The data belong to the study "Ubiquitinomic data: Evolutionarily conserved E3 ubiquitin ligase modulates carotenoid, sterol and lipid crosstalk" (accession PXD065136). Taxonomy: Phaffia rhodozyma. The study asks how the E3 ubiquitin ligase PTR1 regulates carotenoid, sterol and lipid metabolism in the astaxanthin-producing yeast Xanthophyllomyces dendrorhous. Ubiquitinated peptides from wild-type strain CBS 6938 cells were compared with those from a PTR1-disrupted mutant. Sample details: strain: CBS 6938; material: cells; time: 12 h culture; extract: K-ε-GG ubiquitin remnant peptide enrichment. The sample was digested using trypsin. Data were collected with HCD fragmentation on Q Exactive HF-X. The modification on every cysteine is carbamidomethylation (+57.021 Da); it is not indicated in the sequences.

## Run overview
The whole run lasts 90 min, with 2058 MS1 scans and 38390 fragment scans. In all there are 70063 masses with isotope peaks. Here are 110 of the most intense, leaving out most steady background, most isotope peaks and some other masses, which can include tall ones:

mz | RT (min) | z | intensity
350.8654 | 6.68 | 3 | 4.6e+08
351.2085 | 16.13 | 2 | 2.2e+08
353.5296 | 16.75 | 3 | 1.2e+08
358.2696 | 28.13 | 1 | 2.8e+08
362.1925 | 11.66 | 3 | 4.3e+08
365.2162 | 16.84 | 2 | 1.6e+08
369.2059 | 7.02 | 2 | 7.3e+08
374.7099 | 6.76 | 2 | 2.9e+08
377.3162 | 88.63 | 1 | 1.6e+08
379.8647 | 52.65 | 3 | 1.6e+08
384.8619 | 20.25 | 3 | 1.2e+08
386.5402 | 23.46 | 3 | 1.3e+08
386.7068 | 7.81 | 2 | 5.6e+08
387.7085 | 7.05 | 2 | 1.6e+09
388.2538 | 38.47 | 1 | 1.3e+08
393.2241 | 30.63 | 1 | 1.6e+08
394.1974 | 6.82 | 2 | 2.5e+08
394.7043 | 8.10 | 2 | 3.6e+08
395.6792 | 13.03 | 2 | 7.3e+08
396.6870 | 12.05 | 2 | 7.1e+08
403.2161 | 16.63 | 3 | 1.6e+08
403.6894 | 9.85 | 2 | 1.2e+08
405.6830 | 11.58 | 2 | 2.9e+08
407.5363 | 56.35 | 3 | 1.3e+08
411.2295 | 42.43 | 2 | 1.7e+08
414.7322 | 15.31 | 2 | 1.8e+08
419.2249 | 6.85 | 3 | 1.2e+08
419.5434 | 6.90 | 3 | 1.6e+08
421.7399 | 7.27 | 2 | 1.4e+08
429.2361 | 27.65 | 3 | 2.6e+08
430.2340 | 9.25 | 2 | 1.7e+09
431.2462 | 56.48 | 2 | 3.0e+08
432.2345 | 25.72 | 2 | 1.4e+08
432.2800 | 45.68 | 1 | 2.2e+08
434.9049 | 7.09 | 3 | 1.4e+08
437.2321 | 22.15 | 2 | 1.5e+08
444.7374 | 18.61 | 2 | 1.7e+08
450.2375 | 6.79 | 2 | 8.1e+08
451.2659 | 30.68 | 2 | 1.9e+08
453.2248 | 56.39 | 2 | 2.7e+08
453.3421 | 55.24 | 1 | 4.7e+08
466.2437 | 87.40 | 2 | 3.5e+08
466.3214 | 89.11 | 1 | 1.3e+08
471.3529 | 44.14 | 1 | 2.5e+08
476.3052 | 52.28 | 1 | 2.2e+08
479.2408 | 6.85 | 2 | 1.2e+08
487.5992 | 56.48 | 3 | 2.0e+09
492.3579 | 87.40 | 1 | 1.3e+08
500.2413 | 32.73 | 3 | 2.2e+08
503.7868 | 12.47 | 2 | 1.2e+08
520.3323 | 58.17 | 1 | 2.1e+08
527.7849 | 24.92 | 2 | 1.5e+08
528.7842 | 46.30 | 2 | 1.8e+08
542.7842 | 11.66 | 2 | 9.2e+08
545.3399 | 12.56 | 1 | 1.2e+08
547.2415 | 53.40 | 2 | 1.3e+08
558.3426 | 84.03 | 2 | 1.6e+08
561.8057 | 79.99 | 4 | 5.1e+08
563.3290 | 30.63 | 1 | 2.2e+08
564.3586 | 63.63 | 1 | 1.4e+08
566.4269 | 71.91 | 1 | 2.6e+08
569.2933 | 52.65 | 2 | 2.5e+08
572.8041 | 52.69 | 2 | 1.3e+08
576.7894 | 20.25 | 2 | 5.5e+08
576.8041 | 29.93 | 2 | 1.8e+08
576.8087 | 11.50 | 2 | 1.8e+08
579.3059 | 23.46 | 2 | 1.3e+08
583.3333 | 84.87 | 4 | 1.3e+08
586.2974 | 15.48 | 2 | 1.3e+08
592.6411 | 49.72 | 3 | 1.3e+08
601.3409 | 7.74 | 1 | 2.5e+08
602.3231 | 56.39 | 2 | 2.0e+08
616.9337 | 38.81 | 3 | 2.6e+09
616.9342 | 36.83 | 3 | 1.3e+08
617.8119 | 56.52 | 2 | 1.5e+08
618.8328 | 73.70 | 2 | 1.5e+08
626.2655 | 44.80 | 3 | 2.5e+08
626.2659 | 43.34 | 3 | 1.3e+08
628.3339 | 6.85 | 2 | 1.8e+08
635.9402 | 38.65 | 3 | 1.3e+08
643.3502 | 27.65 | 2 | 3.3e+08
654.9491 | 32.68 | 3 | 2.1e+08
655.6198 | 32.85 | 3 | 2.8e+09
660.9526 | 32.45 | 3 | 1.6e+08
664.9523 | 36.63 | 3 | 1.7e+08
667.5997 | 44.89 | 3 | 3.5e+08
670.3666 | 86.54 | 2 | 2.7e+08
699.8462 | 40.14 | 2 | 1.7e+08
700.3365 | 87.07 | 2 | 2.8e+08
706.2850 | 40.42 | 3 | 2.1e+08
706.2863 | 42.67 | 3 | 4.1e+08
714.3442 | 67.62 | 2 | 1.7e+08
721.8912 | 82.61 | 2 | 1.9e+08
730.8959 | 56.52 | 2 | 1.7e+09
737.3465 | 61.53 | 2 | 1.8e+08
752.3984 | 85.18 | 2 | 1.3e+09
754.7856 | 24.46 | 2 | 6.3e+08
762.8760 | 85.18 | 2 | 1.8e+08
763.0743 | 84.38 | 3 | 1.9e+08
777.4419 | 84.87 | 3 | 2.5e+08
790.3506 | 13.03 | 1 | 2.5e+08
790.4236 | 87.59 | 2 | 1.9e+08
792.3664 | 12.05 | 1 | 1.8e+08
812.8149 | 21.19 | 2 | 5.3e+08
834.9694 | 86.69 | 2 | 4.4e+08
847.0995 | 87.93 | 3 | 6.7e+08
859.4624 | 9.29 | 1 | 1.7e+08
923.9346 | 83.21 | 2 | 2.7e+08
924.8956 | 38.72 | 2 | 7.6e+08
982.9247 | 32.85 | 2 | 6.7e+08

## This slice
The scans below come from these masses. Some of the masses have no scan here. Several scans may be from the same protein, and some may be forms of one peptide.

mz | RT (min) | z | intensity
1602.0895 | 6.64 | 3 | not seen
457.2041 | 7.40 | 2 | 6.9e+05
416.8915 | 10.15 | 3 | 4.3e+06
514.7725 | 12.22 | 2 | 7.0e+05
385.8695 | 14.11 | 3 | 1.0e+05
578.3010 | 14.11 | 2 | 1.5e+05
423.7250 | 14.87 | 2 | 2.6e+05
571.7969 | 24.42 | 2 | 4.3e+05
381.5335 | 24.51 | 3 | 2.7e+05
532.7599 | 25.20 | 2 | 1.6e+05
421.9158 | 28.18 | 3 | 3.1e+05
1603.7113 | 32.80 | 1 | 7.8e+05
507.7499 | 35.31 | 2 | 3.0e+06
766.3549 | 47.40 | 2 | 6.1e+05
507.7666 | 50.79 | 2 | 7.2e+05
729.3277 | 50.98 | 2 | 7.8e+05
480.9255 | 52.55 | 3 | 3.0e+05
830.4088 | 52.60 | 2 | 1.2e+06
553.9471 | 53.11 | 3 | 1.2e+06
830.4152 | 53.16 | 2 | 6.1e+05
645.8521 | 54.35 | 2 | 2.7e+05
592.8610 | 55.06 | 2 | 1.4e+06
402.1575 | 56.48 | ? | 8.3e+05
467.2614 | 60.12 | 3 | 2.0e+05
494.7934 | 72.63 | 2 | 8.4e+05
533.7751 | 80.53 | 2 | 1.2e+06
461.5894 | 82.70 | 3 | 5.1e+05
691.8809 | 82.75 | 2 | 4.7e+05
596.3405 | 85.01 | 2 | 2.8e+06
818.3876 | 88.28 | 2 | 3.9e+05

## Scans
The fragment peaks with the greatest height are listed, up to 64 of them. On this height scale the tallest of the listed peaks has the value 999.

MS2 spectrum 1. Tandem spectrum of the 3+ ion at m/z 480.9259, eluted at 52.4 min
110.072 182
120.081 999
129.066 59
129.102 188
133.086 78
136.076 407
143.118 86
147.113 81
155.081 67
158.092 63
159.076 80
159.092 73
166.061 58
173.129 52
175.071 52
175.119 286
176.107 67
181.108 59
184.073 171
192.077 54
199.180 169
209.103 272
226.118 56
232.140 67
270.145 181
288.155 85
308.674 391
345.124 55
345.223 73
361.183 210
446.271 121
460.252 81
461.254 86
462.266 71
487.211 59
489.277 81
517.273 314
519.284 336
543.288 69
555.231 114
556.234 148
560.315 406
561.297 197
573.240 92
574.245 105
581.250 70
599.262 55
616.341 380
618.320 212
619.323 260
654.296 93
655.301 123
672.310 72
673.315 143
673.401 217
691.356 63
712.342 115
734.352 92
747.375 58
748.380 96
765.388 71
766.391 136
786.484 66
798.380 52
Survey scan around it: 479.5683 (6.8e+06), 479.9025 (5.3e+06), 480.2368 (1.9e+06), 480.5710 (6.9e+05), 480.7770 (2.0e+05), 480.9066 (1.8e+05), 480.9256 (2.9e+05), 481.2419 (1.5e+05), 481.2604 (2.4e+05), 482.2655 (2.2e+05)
Hits:
1. TCHTVLLPGVTSR - very high
From: RNAse P, Rpr2/Rpp21 subunit (A0A0F7SSE4, Phaffia rhodozyma)
Assignments: y6(2+) 308.67, y6 616.34, y5 519.28, y1 175.12, Imm-H 110.07, int. VTS-18 270.15, b6 712.34, int. VTS 288.16, y4 462.27, b5-18 581.25, y1-17 158.09, b5 599.26
Probably mixed in: AHGGYSVFTGVGER (3+), giving b2 209.10, y3 361.18, y4 460.25, y5 517.27, b6 573.24, y6 618.32, b7 672.31, y7 765.39

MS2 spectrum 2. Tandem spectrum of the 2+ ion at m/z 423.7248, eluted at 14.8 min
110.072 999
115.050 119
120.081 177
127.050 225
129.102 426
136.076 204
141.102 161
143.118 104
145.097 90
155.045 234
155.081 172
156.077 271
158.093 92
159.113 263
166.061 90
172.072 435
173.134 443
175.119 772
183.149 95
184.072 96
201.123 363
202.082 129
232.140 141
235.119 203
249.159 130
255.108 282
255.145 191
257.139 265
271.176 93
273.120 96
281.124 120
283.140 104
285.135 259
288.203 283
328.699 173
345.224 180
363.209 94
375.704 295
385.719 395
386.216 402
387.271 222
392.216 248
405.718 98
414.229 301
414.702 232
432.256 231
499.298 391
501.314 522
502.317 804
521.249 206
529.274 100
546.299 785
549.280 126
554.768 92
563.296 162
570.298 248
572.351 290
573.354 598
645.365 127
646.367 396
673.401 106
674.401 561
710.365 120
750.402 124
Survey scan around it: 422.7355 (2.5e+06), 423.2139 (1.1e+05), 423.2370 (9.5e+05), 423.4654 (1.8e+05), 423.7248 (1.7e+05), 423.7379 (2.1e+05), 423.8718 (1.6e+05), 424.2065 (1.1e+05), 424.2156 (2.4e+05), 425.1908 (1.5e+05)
Hits:
1. GGSVNSLGR - very high
From: Glucosidase 2 subunit beta (A0A0F7SVF7, Phaffia rhodozyma)
Assignments: y5 546.30, y1 175.12, y4 432.26, y3 345.22, y2 232.14, b3 202.08, y6 645.37, b2 115.05, b4-18 283.14, y5-17 529.27, b3-18 184.07, y1-17 158.09

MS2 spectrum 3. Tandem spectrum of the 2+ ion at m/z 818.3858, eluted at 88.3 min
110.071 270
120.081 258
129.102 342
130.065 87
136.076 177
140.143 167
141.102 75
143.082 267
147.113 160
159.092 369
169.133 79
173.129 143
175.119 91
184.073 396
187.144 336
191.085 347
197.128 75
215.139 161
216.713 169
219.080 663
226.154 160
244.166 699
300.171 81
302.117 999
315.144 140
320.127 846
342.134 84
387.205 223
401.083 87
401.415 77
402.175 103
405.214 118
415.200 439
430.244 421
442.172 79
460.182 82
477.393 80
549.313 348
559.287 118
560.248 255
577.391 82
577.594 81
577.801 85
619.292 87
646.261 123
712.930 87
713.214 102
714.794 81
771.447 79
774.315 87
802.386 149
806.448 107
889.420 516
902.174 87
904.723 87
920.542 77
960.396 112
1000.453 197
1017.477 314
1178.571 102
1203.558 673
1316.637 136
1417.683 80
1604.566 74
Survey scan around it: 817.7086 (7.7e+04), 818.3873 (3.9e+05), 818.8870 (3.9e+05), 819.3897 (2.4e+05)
Hits:
1. SMTIWQSGWEWPK - very high
From: V-type proton ATPase subunit a (A0A0F7SJZ9, Phaffia rhodozyma)
Assignments: b3-18 302.12, b3 320.13, y2 244.17, y9 1203.56, b2 219.08, y7 889.42, b4-18 415.20, y3 430.24, Imm-W 159.09, a2 191.09, y1-18 129.10, int. TI-28 187.14, y8 1017.48, y8-17 1000.45, int. TI 215.14, y2-18 226.15, y1 147.11, y6 802.39, int. WQ 315.14, y10 1316.64, y4 559.29, int. WQS 402.18, b5 619.29, int. SGWE 460.18, int. IW 300.17, y11 1417.68, int. TI-18 197.13

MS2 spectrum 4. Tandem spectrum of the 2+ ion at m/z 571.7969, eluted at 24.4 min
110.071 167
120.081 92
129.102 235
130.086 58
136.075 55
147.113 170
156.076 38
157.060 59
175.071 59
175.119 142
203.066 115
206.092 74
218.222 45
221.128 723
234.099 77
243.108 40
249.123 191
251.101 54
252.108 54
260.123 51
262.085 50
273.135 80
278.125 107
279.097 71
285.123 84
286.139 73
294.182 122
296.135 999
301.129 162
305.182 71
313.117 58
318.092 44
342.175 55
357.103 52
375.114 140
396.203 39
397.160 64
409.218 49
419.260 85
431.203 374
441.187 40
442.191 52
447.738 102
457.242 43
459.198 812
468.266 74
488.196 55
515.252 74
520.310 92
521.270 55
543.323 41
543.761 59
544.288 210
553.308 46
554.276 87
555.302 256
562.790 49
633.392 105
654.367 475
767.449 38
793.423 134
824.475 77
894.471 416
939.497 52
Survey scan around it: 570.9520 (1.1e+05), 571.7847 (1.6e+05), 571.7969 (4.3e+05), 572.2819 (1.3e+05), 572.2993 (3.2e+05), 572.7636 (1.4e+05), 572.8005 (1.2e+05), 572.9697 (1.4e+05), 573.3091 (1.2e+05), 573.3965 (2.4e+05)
Hits:
1. TFTCLTGSKK - very high
From: Glucosidase 2 subunit beta (A0A0F7SVF7, Phaffia rhodozyma)
Assignments: a2 221.13, y8 894.47, y1-18 129.10, b2 249.12, y1 147.11, y7 793.42, y6 633.39, y8(2+) 447.74, Imm-F 120.08, y5 520.31, y4 419.26, y1-17 130.09, y9(2+) 521.27, p-18(2+) 562.79

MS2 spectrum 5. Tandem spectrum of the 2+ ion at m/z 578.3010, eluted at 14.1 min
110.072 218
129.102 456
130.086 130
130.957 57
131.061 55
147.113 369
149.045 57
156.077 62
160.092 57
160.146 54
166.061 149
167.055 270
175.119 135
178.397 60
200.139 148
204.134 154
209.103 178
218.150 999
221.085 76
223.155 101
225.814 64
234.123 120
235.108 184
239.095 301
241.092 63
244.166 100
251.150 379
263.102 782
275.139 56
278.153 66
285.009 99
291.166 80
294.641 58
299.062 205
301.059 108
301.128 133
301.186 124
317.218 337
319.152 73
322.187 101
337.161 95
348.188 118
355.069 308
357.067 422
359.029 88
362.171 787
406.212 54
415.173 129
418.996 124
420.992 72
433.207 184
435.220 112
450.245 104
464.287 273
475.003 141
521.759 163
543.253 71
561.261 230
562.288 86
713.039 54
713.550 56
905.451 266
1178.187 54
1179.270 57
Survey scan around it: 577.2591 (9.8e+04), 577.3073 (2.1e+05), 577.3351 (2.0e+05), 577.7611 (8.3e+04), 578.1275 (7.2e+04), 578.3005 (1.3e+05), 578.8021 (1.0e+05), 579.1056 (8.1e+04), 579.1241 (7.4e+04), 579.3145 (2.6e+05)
Hits:
1. LHAQNSVQMK - very high
From: Ribosome biogenesis protein SLX9 (A0A0F7SF35, Phaffia rhodozyma)
Assignments: y1-18 129.10, b2 251.15, y1 147.11, y8 905.45, Imm-H 110.07, y9(2+) 521.76, y1-17 130.09, b4 450.25, b3 322.19, a2 223.16, y2 278.15, y3 406.21

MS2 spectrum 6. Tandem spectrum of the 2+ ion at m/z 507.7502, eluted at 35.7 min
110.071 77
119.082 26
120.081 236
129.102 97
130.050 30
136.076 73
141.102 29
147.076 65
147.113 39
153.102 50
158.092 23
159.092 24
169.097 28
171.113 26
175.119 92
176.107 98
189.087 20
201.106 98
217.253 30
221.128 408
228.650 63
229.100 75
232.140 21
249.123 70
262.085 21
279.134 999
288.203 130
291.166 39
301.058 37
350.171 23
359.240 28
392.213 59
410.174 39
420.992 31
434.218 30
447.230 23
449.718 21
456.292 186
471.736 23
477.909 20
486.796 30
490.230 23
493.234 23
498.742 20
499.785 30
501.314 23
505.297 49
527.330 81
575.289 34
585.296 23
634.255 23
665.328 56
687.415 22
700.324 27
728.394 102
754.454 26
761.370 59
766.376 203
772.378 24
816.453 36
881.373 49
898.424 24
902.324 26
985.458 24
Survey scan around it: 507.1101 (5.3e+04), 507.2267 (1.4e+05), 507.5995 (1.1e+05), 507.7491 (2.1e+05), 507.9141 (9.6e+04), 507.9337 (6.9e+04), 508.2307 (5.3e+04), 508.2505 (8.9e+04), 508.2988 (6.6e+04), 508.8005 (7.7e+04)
Relative to scan 4, this peptide measures about 128.09 Da lighter. The peaks in common include scan 4's b2 and y1. Moved by the same mass: scan 4's y4 to 291.17 (y3 here), y5 to 392.21 (y4 here), y6 to 505.30 (y5 here), y7 to 665.33 (y6 here), y8 to 766.38 (y7 here).
Hits:
1. TFTCLTGSK - very high
From: Glucosidase 2 subunit beta (A0A0F7SVF7, Phaffia rhodozyma)
Assignments: a2 221.13, Imm-F 120.08, y7 766.38, y1-18 129.10, b2 249.12, y4 392.21, y6 665.33, y5 505.30, y3 291.17, y1 147.11, b3 350.17, p-18(2+) 498.74

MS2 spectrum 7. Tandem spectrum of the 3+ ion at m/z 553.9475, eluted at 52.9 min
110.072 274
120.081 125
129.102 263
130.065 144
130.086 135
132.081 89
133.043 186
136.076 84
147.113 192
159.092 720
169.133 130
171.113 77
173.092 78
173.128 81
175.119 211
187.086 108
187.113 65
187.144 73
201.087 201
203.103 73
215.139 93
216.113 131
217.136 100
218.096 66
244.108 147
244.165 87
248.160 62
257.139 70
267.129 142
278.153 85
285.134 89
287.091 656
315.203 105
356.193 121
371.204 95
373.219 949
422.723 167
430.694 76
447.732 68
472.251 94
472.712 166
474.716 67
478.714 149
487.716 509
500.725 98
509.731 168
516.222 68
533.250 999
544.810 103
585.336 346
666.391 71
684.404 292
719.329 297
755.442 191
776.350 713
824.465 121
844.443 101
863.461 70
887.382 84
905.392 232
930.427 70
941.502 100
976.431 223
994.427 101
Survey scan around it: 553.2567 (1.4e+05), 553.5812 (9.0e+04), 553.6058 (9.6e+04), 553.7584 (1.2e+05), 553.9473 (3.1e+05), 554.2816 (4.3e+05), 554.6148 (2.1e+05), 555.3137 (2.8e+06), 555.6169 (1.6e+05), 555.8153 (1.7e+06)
Hits:
1. K[GG]QTLVAEGWCPTR - very high
From: V-type proton ATPase subunit a (A0A0F7SJZ9, Phaffia rhodozyma)
Assignments: y4 533.25, y3 373.22, Imm-W 159.09, y6 776.35, b4 585.34, y5 719.33, b5 684.40, y7 905.39, y8 976.43, y1 175.12, int. AE 201.09, b6 755.44, Imm-C(cam) 133.04, int. GW 244.11, y4(2+) 267.13, int. GW-28 216.11, y3-17 356.19, b8 941.50, b2 371.20, b3 472.25, int. TL 215.14, y7-18 887.38, int. AE-28 173.09, int. VA 171.11, int. TL-28 187.14, b5-18 666.39, y4-17 516.22, y3(2+) 187.11

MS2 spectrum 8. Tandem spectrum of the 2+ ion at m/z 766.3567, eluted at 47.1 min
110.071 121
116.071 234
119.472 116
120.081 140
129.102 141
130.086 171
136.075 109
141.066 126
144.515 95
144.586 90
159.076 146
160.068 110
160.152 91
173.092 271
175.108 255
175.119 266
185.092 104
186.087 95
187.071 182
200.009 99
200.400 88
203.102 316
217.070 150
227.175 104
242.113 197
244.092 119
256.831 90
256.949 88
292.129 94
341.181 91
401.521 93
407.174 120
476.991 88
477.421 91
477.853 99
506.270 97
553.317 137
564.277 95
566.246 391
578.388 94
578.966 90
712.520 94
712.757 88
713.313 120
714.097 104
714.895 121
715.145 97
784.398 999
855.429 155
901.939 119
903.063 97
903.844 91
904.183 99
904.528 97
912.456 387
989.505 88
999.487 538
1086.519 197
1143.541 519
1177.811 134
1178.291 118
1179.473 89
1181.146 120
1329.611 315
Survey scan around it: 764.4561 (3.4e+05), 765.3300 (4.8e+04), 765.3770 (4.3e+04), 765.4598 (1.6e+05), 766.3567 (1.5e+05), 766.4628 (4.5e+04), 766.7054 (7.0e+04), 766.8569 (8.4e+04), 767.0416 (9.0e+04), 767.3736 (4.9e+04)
Hits:
1. TTGEGSSGAPYTTFR - very high
From: Uncharacterized conserved protein, contains RCC1 domain (A0A0F7SQB7, Phaffia rhodozyma)
Assignments: y6 784.40, y9 999.49, y11 1143.54, y8 912.46, b2 203.10, y13 1329.61, y1 175.12, a2 175.11, y10 1086.52, b3-18 242.11, int. GE 187.07, y7 855.43, int. TG 159.08, Imm-F 120.08, int. TG-18 141.07, int. GEG 244.09, Imm-Y 136.08, b2-18 185.09, y4-18 506.27

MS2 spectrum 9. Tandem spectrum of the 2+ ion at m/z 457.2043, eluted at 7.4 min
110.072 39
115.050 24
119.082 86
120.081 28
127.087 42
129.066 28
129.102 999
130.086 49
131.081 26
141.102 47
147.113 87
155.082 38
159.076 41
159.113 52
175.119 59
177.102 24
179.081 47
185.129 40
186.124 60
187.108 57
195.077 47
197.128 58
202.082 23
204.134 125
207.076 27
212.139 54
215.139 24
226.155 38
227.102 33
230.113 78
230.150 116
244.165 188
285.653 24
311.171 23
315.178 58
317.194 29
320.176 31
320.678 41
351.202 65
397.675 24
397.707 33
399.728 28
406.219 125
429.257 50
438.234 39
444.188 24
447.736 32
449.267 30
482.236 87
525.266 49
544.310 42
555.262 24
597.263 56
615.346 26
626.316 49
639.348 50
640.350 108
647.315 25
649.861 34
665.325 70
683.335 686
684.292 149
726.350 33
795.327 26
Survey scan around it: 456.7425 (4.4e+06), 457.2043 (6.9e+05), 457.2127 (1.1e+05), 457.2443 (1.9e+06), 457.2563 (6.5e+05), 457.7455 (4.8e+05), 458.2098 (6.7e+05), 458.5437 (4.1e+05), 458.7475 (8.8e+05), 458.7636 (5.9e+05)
Hits: no reliable match

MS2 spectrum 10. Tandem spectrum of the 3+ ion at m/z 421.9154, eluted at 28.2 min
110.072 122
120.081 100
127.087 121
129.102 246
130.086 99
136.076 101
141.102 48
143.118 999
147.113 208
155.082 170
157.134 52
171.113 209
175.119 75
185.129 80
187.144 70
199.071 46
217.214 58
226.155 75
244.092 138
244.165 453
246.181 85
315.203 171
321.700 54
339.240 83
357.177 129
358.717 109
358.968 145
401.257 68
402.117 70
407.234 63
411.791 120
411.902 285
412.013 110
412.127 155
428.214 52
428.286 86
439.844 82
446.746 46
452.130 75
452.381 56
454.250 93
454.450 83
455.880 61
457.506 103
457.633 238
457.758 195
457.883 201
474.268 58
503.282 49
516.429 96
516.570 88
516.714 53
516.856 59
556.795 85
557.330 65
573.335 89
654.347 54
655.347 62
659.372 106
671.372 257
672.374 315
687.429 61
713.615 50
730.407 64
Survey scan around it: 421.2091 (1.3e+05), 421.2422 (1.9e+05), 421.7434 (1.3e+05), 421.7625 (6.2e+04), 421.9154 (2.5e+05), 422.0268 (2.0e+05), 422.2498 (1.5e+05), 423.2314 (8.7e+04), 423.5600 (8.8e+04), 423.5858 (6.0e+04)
Hits: not identified

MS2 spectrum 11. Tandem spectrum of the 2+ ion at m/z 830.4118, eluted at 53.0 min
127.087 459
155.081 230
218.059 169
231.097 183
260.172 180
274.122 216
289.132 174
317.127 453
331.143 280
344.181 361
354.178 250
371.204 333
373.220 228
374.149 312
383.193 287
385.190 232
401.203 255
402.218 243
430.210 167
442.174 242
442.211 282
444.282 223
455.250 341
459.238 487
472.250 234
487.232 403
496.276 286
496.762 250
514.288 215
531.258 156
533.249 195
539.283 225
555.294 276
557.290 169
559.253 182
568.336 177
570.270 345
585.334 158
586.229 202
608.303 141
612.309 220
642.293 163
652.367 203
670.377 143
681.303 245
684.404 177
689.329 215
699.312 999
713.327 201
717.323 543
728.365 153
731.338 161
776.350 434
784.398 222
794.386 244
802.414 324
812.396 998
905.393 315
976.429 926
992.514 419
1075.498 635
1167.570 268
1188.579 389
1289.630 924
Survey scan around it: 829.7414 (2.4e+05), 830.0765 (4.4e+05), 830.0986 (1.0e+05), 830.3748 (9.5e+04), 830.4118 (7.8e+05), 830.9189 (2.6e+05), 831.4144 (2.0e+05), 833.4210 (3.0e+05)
The same neutral mass as scan 7, at another charge and at about the same time. Recurring here: that scan's b3, b4, b5, y3, y4, y6, y7 and y8.
Hits:
1. K[GG]QTLVAEGWCPTR - high
From: V-type proton ATPase subunit a (A0A0F7SJZ9, Phaffia rhodozyma)
Assignments: y8 976.43, y11 1289.63, y9 1075.50, y6 776.35, y10 1188.58, b2 371.20, y7 905.39, b9-18(2+) 555.29, b2-17 354.18, b3 472.25, y3 373.22, y4 533.25, b5 684.40, b4 585.33

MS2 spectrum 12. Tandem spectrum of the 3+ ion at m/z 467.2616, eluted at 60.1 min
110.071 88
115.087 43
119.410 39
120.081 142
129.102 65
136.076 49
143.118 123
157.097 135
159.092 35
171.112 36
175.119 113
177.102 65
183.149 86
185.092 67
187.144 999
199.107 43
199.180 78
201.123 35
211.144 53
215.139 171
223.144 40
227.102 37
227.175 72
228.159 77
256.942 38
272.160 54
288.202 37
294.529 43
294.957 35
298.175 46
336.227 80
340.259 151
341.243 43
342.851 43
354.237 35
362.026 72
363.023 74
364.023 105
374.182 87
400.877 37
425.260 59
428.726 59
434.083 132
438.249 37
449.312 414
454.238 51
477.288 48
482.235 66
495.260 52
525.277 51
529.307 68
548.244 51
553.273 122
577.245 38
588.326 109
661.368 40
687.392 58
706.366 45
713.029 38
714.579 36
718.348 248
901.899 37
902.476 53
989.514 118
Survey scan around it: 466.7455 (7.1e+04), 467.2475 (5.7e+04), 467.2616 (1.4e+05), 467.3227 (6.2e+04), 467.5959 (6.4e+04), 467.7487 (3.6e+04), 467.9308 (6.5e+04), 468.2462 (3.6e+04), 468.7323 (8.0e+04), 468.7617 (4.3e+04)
Hits:
1. SPIISSQVYHLR - very high
From: Uncharacterized protein (A0A0F7SF71, Phaffia rhodozyma)
Assignments: a2 157.10, y8 989.51, y1 175.12, y4 588.33, Imm-H 110.07, b2 185.09, y3 425.26, y5 687.39, y7 902.48, y8(2+) 495.26, Imm-Y 136.08, b3 298.18, y11(3+) 438.25, y2 288.20

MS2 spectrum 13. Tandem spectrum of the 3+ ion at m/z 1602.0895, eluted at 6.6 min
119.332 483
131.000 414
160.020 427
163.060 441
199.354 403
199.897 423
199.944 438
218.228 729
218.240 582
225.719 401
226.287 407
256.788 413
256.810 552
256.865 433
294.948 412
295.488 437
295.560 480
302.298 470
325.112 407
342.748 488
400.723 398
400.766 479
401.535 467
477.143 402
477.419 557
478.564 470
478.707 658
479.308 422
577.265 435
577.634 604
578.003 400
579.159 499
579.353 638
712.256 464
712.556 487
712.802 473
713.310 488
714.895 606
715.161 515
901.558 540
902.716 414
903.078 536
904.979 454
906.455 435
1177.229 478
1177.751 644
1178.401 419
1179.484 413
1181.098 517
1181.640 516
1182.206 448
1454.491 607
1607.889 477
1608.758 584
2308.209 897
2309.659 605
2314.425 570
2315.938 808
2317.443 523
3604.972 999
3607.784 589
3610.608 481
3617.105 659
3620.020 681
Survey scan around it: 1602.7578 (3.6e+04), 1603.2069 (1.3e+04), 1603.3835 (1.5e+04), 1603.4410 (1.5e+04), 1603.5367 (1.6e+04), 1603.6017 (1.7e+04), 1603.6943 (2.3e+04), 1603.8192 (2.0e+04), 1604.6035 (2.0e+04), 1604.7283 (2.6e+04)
Hits: no reliable match

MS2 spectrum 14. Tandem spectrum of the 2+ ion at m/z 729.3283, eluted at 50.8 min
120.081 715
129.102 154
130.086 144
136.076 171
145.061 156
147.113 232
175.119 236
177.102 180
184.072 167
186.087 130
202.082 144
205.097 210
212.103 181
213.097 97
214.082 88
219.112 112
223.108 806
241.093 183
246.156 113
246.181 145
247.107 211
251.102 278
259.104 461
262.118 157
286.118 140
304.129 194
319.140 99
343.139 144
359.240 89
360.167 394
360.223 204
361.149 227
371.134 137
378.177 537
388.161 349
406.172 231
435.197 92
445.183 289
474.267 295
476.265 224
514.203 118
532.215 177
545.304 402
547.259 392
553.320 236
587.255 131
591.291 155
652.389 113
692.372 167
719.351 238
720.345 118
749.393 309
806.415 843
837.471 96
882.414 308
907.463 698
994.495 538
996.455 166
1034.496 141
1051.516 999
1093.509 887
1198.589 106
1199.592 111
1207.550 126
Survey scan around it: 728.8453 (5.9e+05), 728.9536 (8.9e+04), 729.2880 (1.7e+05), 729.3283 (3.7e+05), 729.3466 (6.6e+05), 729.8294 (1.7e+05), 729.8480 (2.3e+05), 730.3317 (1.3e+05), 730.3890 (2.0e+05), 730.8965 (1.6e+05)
Hits:
1. SYNPNYQDMAVR - very high
From: Glucosidase 2 subunit beta (A0A0F7SVF7, Phaffia rhodozyma)
Assignments: y9 1093.51, a2 223.11, y9(2+) 547.26, y7 882.41, b2 251.10, y6 719.35, y1 175.12, y4 476.27, Imm-Y 136.08, y8 996.46, y5 591.29, y10 1207.55
Probably mixed in: GSGGFGSTGGFANNVK (2+), giving b2 145.06, y1 147.11, b3 202.08, y2 246.18, b4 259.10, y3 360.22, b5 406.17, y4 474.27, y5 545.30, y6 692.37, y7 749.39, y8 806.42, y9 907.46, y10 994.50, y11 1051.52, y12 1198.59

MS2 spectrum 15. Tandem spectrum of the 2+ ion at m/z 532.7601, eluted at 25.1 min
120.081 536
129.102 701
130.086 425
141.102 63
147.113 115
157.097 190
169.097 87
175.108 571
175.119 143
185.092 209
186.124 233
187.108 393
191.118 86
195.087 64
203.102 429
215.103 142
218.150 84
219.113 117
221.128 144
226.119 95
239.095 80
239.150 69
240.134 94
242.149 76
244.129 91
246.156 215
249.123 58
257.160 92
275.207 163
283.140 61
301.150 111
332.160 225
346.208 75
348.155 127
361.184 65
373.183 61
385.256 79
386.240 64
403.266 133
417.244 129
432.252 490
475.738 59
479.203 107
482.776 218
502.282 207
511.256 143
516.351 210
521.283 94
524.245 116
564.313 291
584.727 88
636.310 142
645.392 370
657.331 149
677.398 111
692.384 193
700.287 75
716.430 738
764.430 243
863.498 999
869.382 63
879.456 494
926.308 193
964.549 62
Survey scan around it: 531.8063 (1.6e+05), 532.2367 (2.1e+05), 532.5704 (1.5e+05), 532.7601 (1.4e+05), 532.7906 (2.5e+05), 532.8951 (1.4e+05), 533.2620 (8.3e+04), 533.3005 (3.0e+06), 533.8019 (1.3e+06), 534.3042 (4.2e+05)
Hits:
1. MISPDM[Oxidation]VGAK - low
From: Uncharacterized conserved protein, contains RCC1 domain (A0A0F7SQB7, Phaffia rhodozyma), if the peptide is right
Assignments: y1-18 129.10, y1-17 130.09, b3 332.16, y6 636.31, p-17(2+) 524.25, y1 147.11, y5 521.28, y3-18 257.16, y2 218.15
Probably mixed in: TTFAEIQKK (2+), giving b2 203.10, y2 275.21, y3 403.27, y4 516.35, y5 645.39, y6 716.43, y7 863.50, y8 964.55

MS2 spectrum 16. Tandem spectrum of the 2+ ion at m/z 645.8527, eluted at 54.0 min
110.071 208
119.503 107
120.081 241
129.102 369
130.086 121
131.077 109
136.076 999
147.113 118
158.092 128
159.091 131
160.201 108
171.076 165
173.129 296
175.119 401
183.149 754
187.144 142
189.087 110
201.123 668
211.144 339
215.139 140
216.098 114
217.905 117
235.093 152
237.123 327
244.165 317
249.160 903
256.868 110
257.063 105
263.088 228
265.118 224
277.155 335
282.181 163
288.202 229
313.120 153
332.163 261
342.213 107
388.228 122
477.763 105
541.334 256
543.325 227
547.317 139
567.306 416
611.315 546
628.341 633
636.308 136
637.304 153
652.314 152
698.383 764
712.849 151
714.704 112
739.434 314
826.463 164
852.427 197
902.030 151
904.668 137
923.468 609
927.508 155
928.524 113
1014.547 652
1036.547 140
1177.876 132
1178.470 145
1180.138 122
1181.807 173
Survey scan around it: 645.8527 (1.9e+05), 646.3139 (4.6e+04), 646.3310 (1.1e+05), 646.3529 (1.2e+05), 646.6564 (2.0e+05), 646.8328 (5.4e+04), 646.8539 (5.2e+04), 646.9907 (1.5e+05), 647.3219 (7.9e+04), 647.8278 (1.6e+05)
Hits:
1. YLSTSPTPSLPK - very high
From: Proteasome assembly chaperone 1 (A0A0F7SR22, Phaffia rhodozyma)
Assignments: Imm-Y 136.08, a2 249.16, y10 1014.55, y1-18 129.10, b2 277.16, y2 244.17, y7 739.43, y5 541.33, y8 826.46, y9 927.51, y1-17 130.09, y1 147.11

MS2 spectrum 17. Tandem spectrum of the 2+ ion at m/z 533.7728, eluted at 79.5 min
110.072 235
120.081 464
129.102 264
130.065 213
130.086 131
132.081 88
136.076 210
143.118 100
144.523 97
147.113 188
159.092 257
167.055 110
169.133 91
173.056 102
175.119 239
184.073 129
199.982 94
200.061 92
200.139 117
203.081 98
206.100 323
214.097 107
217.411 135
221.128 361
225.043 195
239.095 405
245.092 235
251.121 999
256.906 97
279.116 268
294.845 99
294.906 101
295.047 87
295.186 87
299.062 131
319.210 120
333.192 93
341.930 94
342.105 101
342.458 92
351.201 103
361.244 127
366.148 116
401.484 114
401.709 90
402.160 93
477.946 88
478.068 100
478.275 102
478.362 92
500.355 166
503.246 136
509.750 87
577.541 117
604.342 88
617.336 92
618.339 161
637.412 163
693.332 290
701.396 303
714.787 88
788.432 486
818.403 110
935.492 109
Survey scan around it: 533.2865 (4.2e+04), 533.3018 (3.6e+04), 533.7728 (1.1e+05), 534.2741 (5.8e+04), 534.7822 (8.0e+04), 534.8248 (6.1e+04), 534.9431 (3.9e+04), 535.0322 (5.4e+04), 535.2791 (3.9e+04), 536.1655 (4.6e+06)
Hits:
1. MFSPGWTIK - very high
From: Uncharacterized protein (A0A0F7SKE2, Phaffia rhodozyma)
Assignments: a2 251.12, y7 788.43, Imm-F 120.08, y6 701.40, b2 279.12, y1-18 129.10, Imm-W 159.09, y1 147.11, y1-17 130.09, y3 361.24, b3 366.15, y8 935.49, y6(2+) 351.20, y5 604.34

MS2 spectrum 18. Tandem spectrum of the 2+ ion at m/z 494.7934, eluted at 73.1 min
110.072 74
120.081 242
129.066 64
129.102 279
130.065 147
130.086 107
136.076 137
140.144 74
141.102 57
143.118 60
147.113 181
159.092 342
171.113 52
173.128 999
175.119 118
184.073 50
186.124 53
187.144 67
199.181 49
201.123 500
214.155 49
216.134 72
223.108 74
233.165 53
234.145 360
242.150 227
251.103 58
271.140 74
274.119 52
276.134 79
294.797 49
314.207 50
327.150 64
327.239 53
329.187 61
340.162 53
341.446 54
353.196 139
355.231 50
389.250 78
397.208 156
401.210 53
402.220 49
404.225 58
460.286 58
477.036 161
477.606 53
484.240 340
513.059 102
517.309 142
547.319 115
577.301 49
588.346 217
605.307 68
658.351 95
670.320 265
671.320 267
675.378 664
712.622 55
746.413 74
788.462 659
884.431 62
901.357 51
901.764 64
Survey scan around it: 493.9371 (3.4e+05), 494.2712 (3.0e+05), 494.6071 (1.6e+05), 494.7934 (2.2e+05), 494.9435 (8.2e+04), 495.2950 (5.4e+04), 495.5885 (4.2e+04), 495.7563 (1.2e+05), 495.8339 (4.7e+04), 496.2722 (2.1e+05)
Hits:
1. SILSALQTR - very high
From: Glucosidase 2 subunit beta (A0A0F7SVF7, Phaffia rhodozyma)
Assignments: a2 173.13, y6 675.38, y7 788.46, b2 201.12, y5 588.35, y4 517.31, y1 175.12, y6-17 658.35, y6-18(2+) 329.19, y3 404.23, b3 314.21

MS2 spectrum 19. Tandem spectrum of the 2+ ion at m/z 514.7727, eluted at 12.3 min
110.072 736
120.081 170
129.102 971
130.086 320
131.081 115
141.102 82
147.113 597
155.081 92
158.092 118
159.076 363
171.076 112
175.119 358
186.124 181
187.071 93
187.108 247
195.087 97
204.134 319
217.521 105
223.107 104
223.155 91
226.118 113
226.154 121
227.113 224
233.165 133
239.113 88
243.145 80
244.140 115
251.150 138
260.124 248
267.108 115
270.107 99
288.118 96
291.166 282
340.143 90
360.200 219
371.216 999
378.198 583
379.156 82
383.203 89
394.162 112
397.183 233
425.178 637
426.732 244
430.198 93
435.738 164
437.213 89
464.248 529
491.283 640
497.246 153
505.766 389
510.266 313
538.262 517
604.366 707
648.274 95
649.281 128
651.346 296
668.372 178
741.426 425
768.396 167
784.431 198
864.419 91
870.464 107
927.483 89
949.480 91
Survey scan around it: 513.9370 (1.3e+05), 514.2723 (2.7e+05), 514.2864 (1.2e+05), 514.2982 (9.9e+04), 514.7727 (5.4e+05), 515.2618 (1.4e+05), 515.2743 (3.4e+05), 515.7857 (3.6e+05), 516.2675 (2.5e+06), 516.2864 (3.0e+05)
Hits:
1. TGEHIISSGK - very high
From: Uncharacterized conserved protein, contains RCC1 domain (A0A0F7SQB7, Phaffia rhodozyma)
Assignments: y7(2+) 371.22, y1-18 129.10, Imm-H 110.07, y6 604.37, y5 491.28, b4 425.18, y1 147.11, y4 378.20, y9(2+) 464.25, b5 538.26, y7 741.43, p-18(2+) 505.77, b2 159.08, y1-17 130.09, y2 204.13, a5 510.27, b6 651.35, y3 291.17, a3 260.12, y2-17 187.11, y8-18(2+) 426.73, a4 397.18, y2-18 186.12, y8(2+) 435.74, int. HI 251.15, a2 131.08, int. EH 267.11, y8 870.46, b3-18 270.11, b3 288.12, int. GE 187.07, int. HI-28 223.16, b9-18 864.42, int. GEHI 437.21, y9 927.48, int. EH-28 239.11

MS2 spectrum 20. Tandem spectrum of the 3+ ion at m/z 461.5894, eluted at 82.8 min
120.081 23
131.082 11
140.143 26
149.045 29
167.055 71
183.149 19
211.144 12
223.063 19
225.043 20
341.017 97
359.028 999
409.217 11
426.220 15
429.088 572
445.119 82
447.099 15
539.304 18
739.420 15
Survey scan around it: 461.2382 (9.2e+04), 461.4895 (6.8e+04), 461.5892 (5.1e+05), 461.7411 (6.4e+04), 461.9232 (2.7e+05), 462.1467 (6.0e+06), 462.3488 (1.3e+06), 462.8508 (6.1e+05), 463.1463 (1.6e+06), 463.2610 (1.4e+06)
Hits:
1. ASPLFQSLLNHR - high
From: Glucosidase 2 subunit beta (A0A0F7SVF7, Phaffia rhodozyma)
Assignments: Imm-F 120.08, y4 539.30, y6 739.42, y3 426.22, a2 131.08

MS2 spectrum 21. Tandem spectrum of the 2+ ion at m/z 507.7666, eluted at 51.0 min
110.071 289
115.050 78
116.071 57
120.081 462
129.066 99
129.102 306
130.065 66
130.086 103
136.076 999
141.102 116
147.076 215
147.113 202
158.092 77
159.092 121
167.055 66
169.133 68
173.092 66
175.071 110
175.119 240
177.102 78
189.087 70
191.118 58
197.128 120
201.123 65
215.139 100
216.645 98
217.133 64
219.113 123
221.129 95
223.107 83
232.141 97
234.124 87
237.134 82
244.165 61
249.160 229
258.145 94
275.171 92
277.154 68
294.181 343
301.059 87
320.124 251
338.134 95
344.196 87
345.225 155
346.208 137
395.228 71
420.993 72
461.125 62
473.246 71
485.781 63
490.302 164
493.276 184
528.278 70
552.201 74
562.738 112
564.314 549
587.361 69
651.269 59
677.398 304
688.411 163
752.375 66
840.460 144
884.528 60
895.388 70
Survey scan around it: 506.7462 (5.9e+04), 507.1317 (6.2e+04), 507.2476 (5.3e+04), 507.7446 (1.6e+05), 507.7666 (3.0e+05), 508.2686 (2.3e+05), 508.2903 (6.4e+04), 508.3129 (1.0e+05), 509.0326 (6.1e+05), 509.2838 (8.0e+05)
Hits:
1. SSYIAFAQK - very high
From: Glucosidase 2 subunit beta (A0A0F7SVF7, Phaffia rhodozyma)
Assignments: Imm-Y 136.08, y5 564.31, Imm-F 120.08, y1-18 129.10, y6 677.40, b3-18 320.12, int. YI-28 249.16, a2 147.08, y1 147.11, y4 493.28, y7 840.46, y3 346.21, int. AF 219.11, b2 175.07, y1-17 130.09, b3 338.13, y2-17 258.15, y2 275.17, int. YI 277.15, int. AF-28 191.12

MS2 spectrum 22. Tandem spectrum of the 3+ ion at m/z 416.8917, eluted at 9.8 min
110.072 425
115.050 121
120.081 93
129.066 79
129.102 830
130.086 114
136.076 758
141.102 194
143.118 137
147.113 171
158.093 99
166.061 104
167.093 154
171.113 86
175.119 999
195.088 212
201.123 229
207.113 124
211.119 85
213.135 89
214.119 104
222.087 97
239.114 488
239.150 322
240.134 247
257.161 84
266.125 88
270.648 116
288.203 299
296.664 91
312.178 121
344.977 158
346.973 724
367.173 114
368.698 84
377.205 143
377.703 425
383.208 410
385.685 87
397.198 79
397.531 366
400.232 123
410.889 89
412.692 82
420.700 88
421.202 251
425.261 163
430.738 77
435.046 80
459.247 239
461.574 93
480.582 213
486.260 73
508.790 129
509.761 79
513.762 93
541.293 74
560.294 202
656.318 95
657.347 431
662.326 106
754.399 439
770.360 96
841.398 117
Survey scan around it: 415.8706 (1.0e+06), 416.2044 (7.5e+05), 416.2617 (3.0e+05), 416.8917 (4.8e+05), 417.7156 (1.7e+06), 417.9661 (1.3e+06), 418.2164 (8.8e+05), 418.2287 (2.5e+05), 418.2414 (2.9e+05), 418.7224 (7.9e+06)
Hits:
1. THQKPPTFHR - very high
From: V-type proton ATPase subunit a (A0A0F7SJZ9, Phaffia rhodozyma)
Assignments: y1 175.12, b2 239.11, y6 754.40, y5 657.35, y6(2+) 377.70, Imm-H 110.07, y9(3+) 383.21, y3 459.25, y4 560.29, y2 312.18, b3 367.17, y1-17 158.09, Imm-F 120.08, b5(2+) 296.66, p-18(3+) 410.89, a2 211.12, y6-18(2+) 368.70

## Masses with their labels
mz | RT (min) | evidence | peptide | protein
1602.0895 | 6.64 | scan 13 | not assigned | -
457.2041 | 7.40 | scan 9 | not assigned | -
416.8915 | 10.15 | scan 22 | THQKPPTFHR | V-type proton ATPase subunit a (A0A0F7SJZ9)
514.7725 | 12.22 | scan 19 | TGEHIISSGK | Uncharacterized conserved protein, contains RCC1 domain (A0A0F7SQB7)
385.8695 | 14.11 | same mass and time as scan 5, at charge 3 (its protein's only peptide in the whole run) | LHAQNSVQMK | Ribosome biogenesis protein SLX9 (A0A0F7SF35) (rests on one peptide)
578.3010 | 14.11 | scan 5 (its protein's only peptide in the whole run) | LHAQNSVQMK | Ribosome biogenesis protein SLX9 (A0A0F7SF35) (rests on one peptide)
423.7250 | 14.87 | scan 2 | GGSVNSLGR | Glucosidase 2 subunit beta (A0A0F7SVF7)
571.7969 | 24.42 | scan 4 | TFTCLTGSKK | Glucosidase 2 subunit beta (A0A0F7SVF7)
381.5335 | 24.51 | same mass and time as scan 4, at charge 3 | TFTCLTGSKK | Glucosidase 2 subunit beta (A0A0F7SVF7)
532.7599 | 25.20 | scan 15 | MISPDM[Oxidation]VGAK (uncertain) | Uncharacterized conserved protein, contains RCC1 domain (A0A0F7SQB7), if the peptide is right
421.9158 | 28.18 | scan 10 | not assigned | -
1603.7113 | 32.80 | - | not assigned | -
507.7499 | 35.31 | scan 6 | TFTCLTGSK | Glucosidase 2 subunit beta (A0A0F7SVF7)
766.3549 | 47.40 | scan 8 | TTGEGSSGAPYTTFR | Uncharacterized conserved protein, contains RCC1 domain (A0A0F7SQB7)
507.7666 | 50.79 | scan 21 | SSYIAFAQK | Glucosidase 2 subunit beta (A0A0F7SVF7)
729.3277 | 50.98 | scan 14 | SYNPNYQDMAVR | Glucosidase 2 subunit beta (A0A0F7SVF7)
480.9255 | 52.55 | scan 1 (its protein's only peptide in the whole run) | TCHTVLLPGVTSR | RNAse P, Rpr2/Rpp21 subunit (A0A0F7SSE4) (rests on one peptide)
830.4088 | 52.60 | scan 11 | K[GG]QTLVAEGWCPTR | V-type proton ATPase subunit a (A0A0F7SJZ9)
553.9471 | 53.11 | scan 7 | K[GG]QTLVAEGWCPTR | V-type proton ATPase subunit a (A0A0F7SJZ9)
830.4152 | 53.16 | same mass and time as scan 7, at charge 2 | K[GG]QTLVAEGWCPTR | V-type proton ATPase subunit a (A0A0F7SJZ9)
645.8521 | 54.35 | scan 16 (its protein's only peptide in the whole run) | YLSTSPTPSLPK | Proteasome assembly chaperone 1 (A0A0F7SR22) (rests on one peptide)
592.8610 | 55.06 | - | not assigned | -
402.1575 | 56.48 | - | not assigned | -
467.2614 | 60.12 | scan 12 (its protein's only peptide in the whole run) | SPIISSQVYHLR | Uncharacterized protein (A0A0F7SF71) (rests on one peptide)
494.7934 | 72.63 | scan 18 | SILSALQTR | Glucosidase 2 subunit beta (A0A0F7SVF7)
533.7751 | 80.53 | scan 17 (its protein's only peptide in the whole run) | MFSPGWTIK | Uncharacterized protein (A0A0F7SKE2) (rests on one peptide)
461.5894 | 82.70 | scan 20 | ASPLFQSLLNHR | Glucosidase 2 subunit beta (A0A0F7SVF7)
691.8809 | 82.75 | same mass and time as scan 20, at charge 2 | ASPLFQSLLNHR | Glucosidase 2 subunit beta (A0A0F7SVF7)
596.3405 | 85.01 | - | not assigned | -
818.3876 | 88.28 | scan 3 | SMTIWQSGWEWPK | V-type proton ATPase subunit a (A0A0F7SJZ9)

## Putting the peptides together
- Scans 2, 4, 6, 14, 18, 20 and 21: 7 peptides of Glucosidase 2 subunit beta (A0A0F7SVF7, Phaffia rhodozyma). These scans cover residues 47-56, 154-162, 208-228, 249-260 and 467-475 of its 584 residues.
- Scans 3, 7, 11 and 22: 3 peptides of V-type proton ATPase subunit a (A0A0F7SJZ9, Phaffia rhodozyma). These scans cover residues 347-359, 388-397 and 501-513 of its 856 residues.
- Scans 8 and 19: 2 peptides of Uncharacterized conserved protein, contains RCC1 domain (A0A0F7SQB7, Phaffia rhodozyma). These scans cover residues 236-245 and 348-362 of its 566 residues. Scan 15 may belong here too.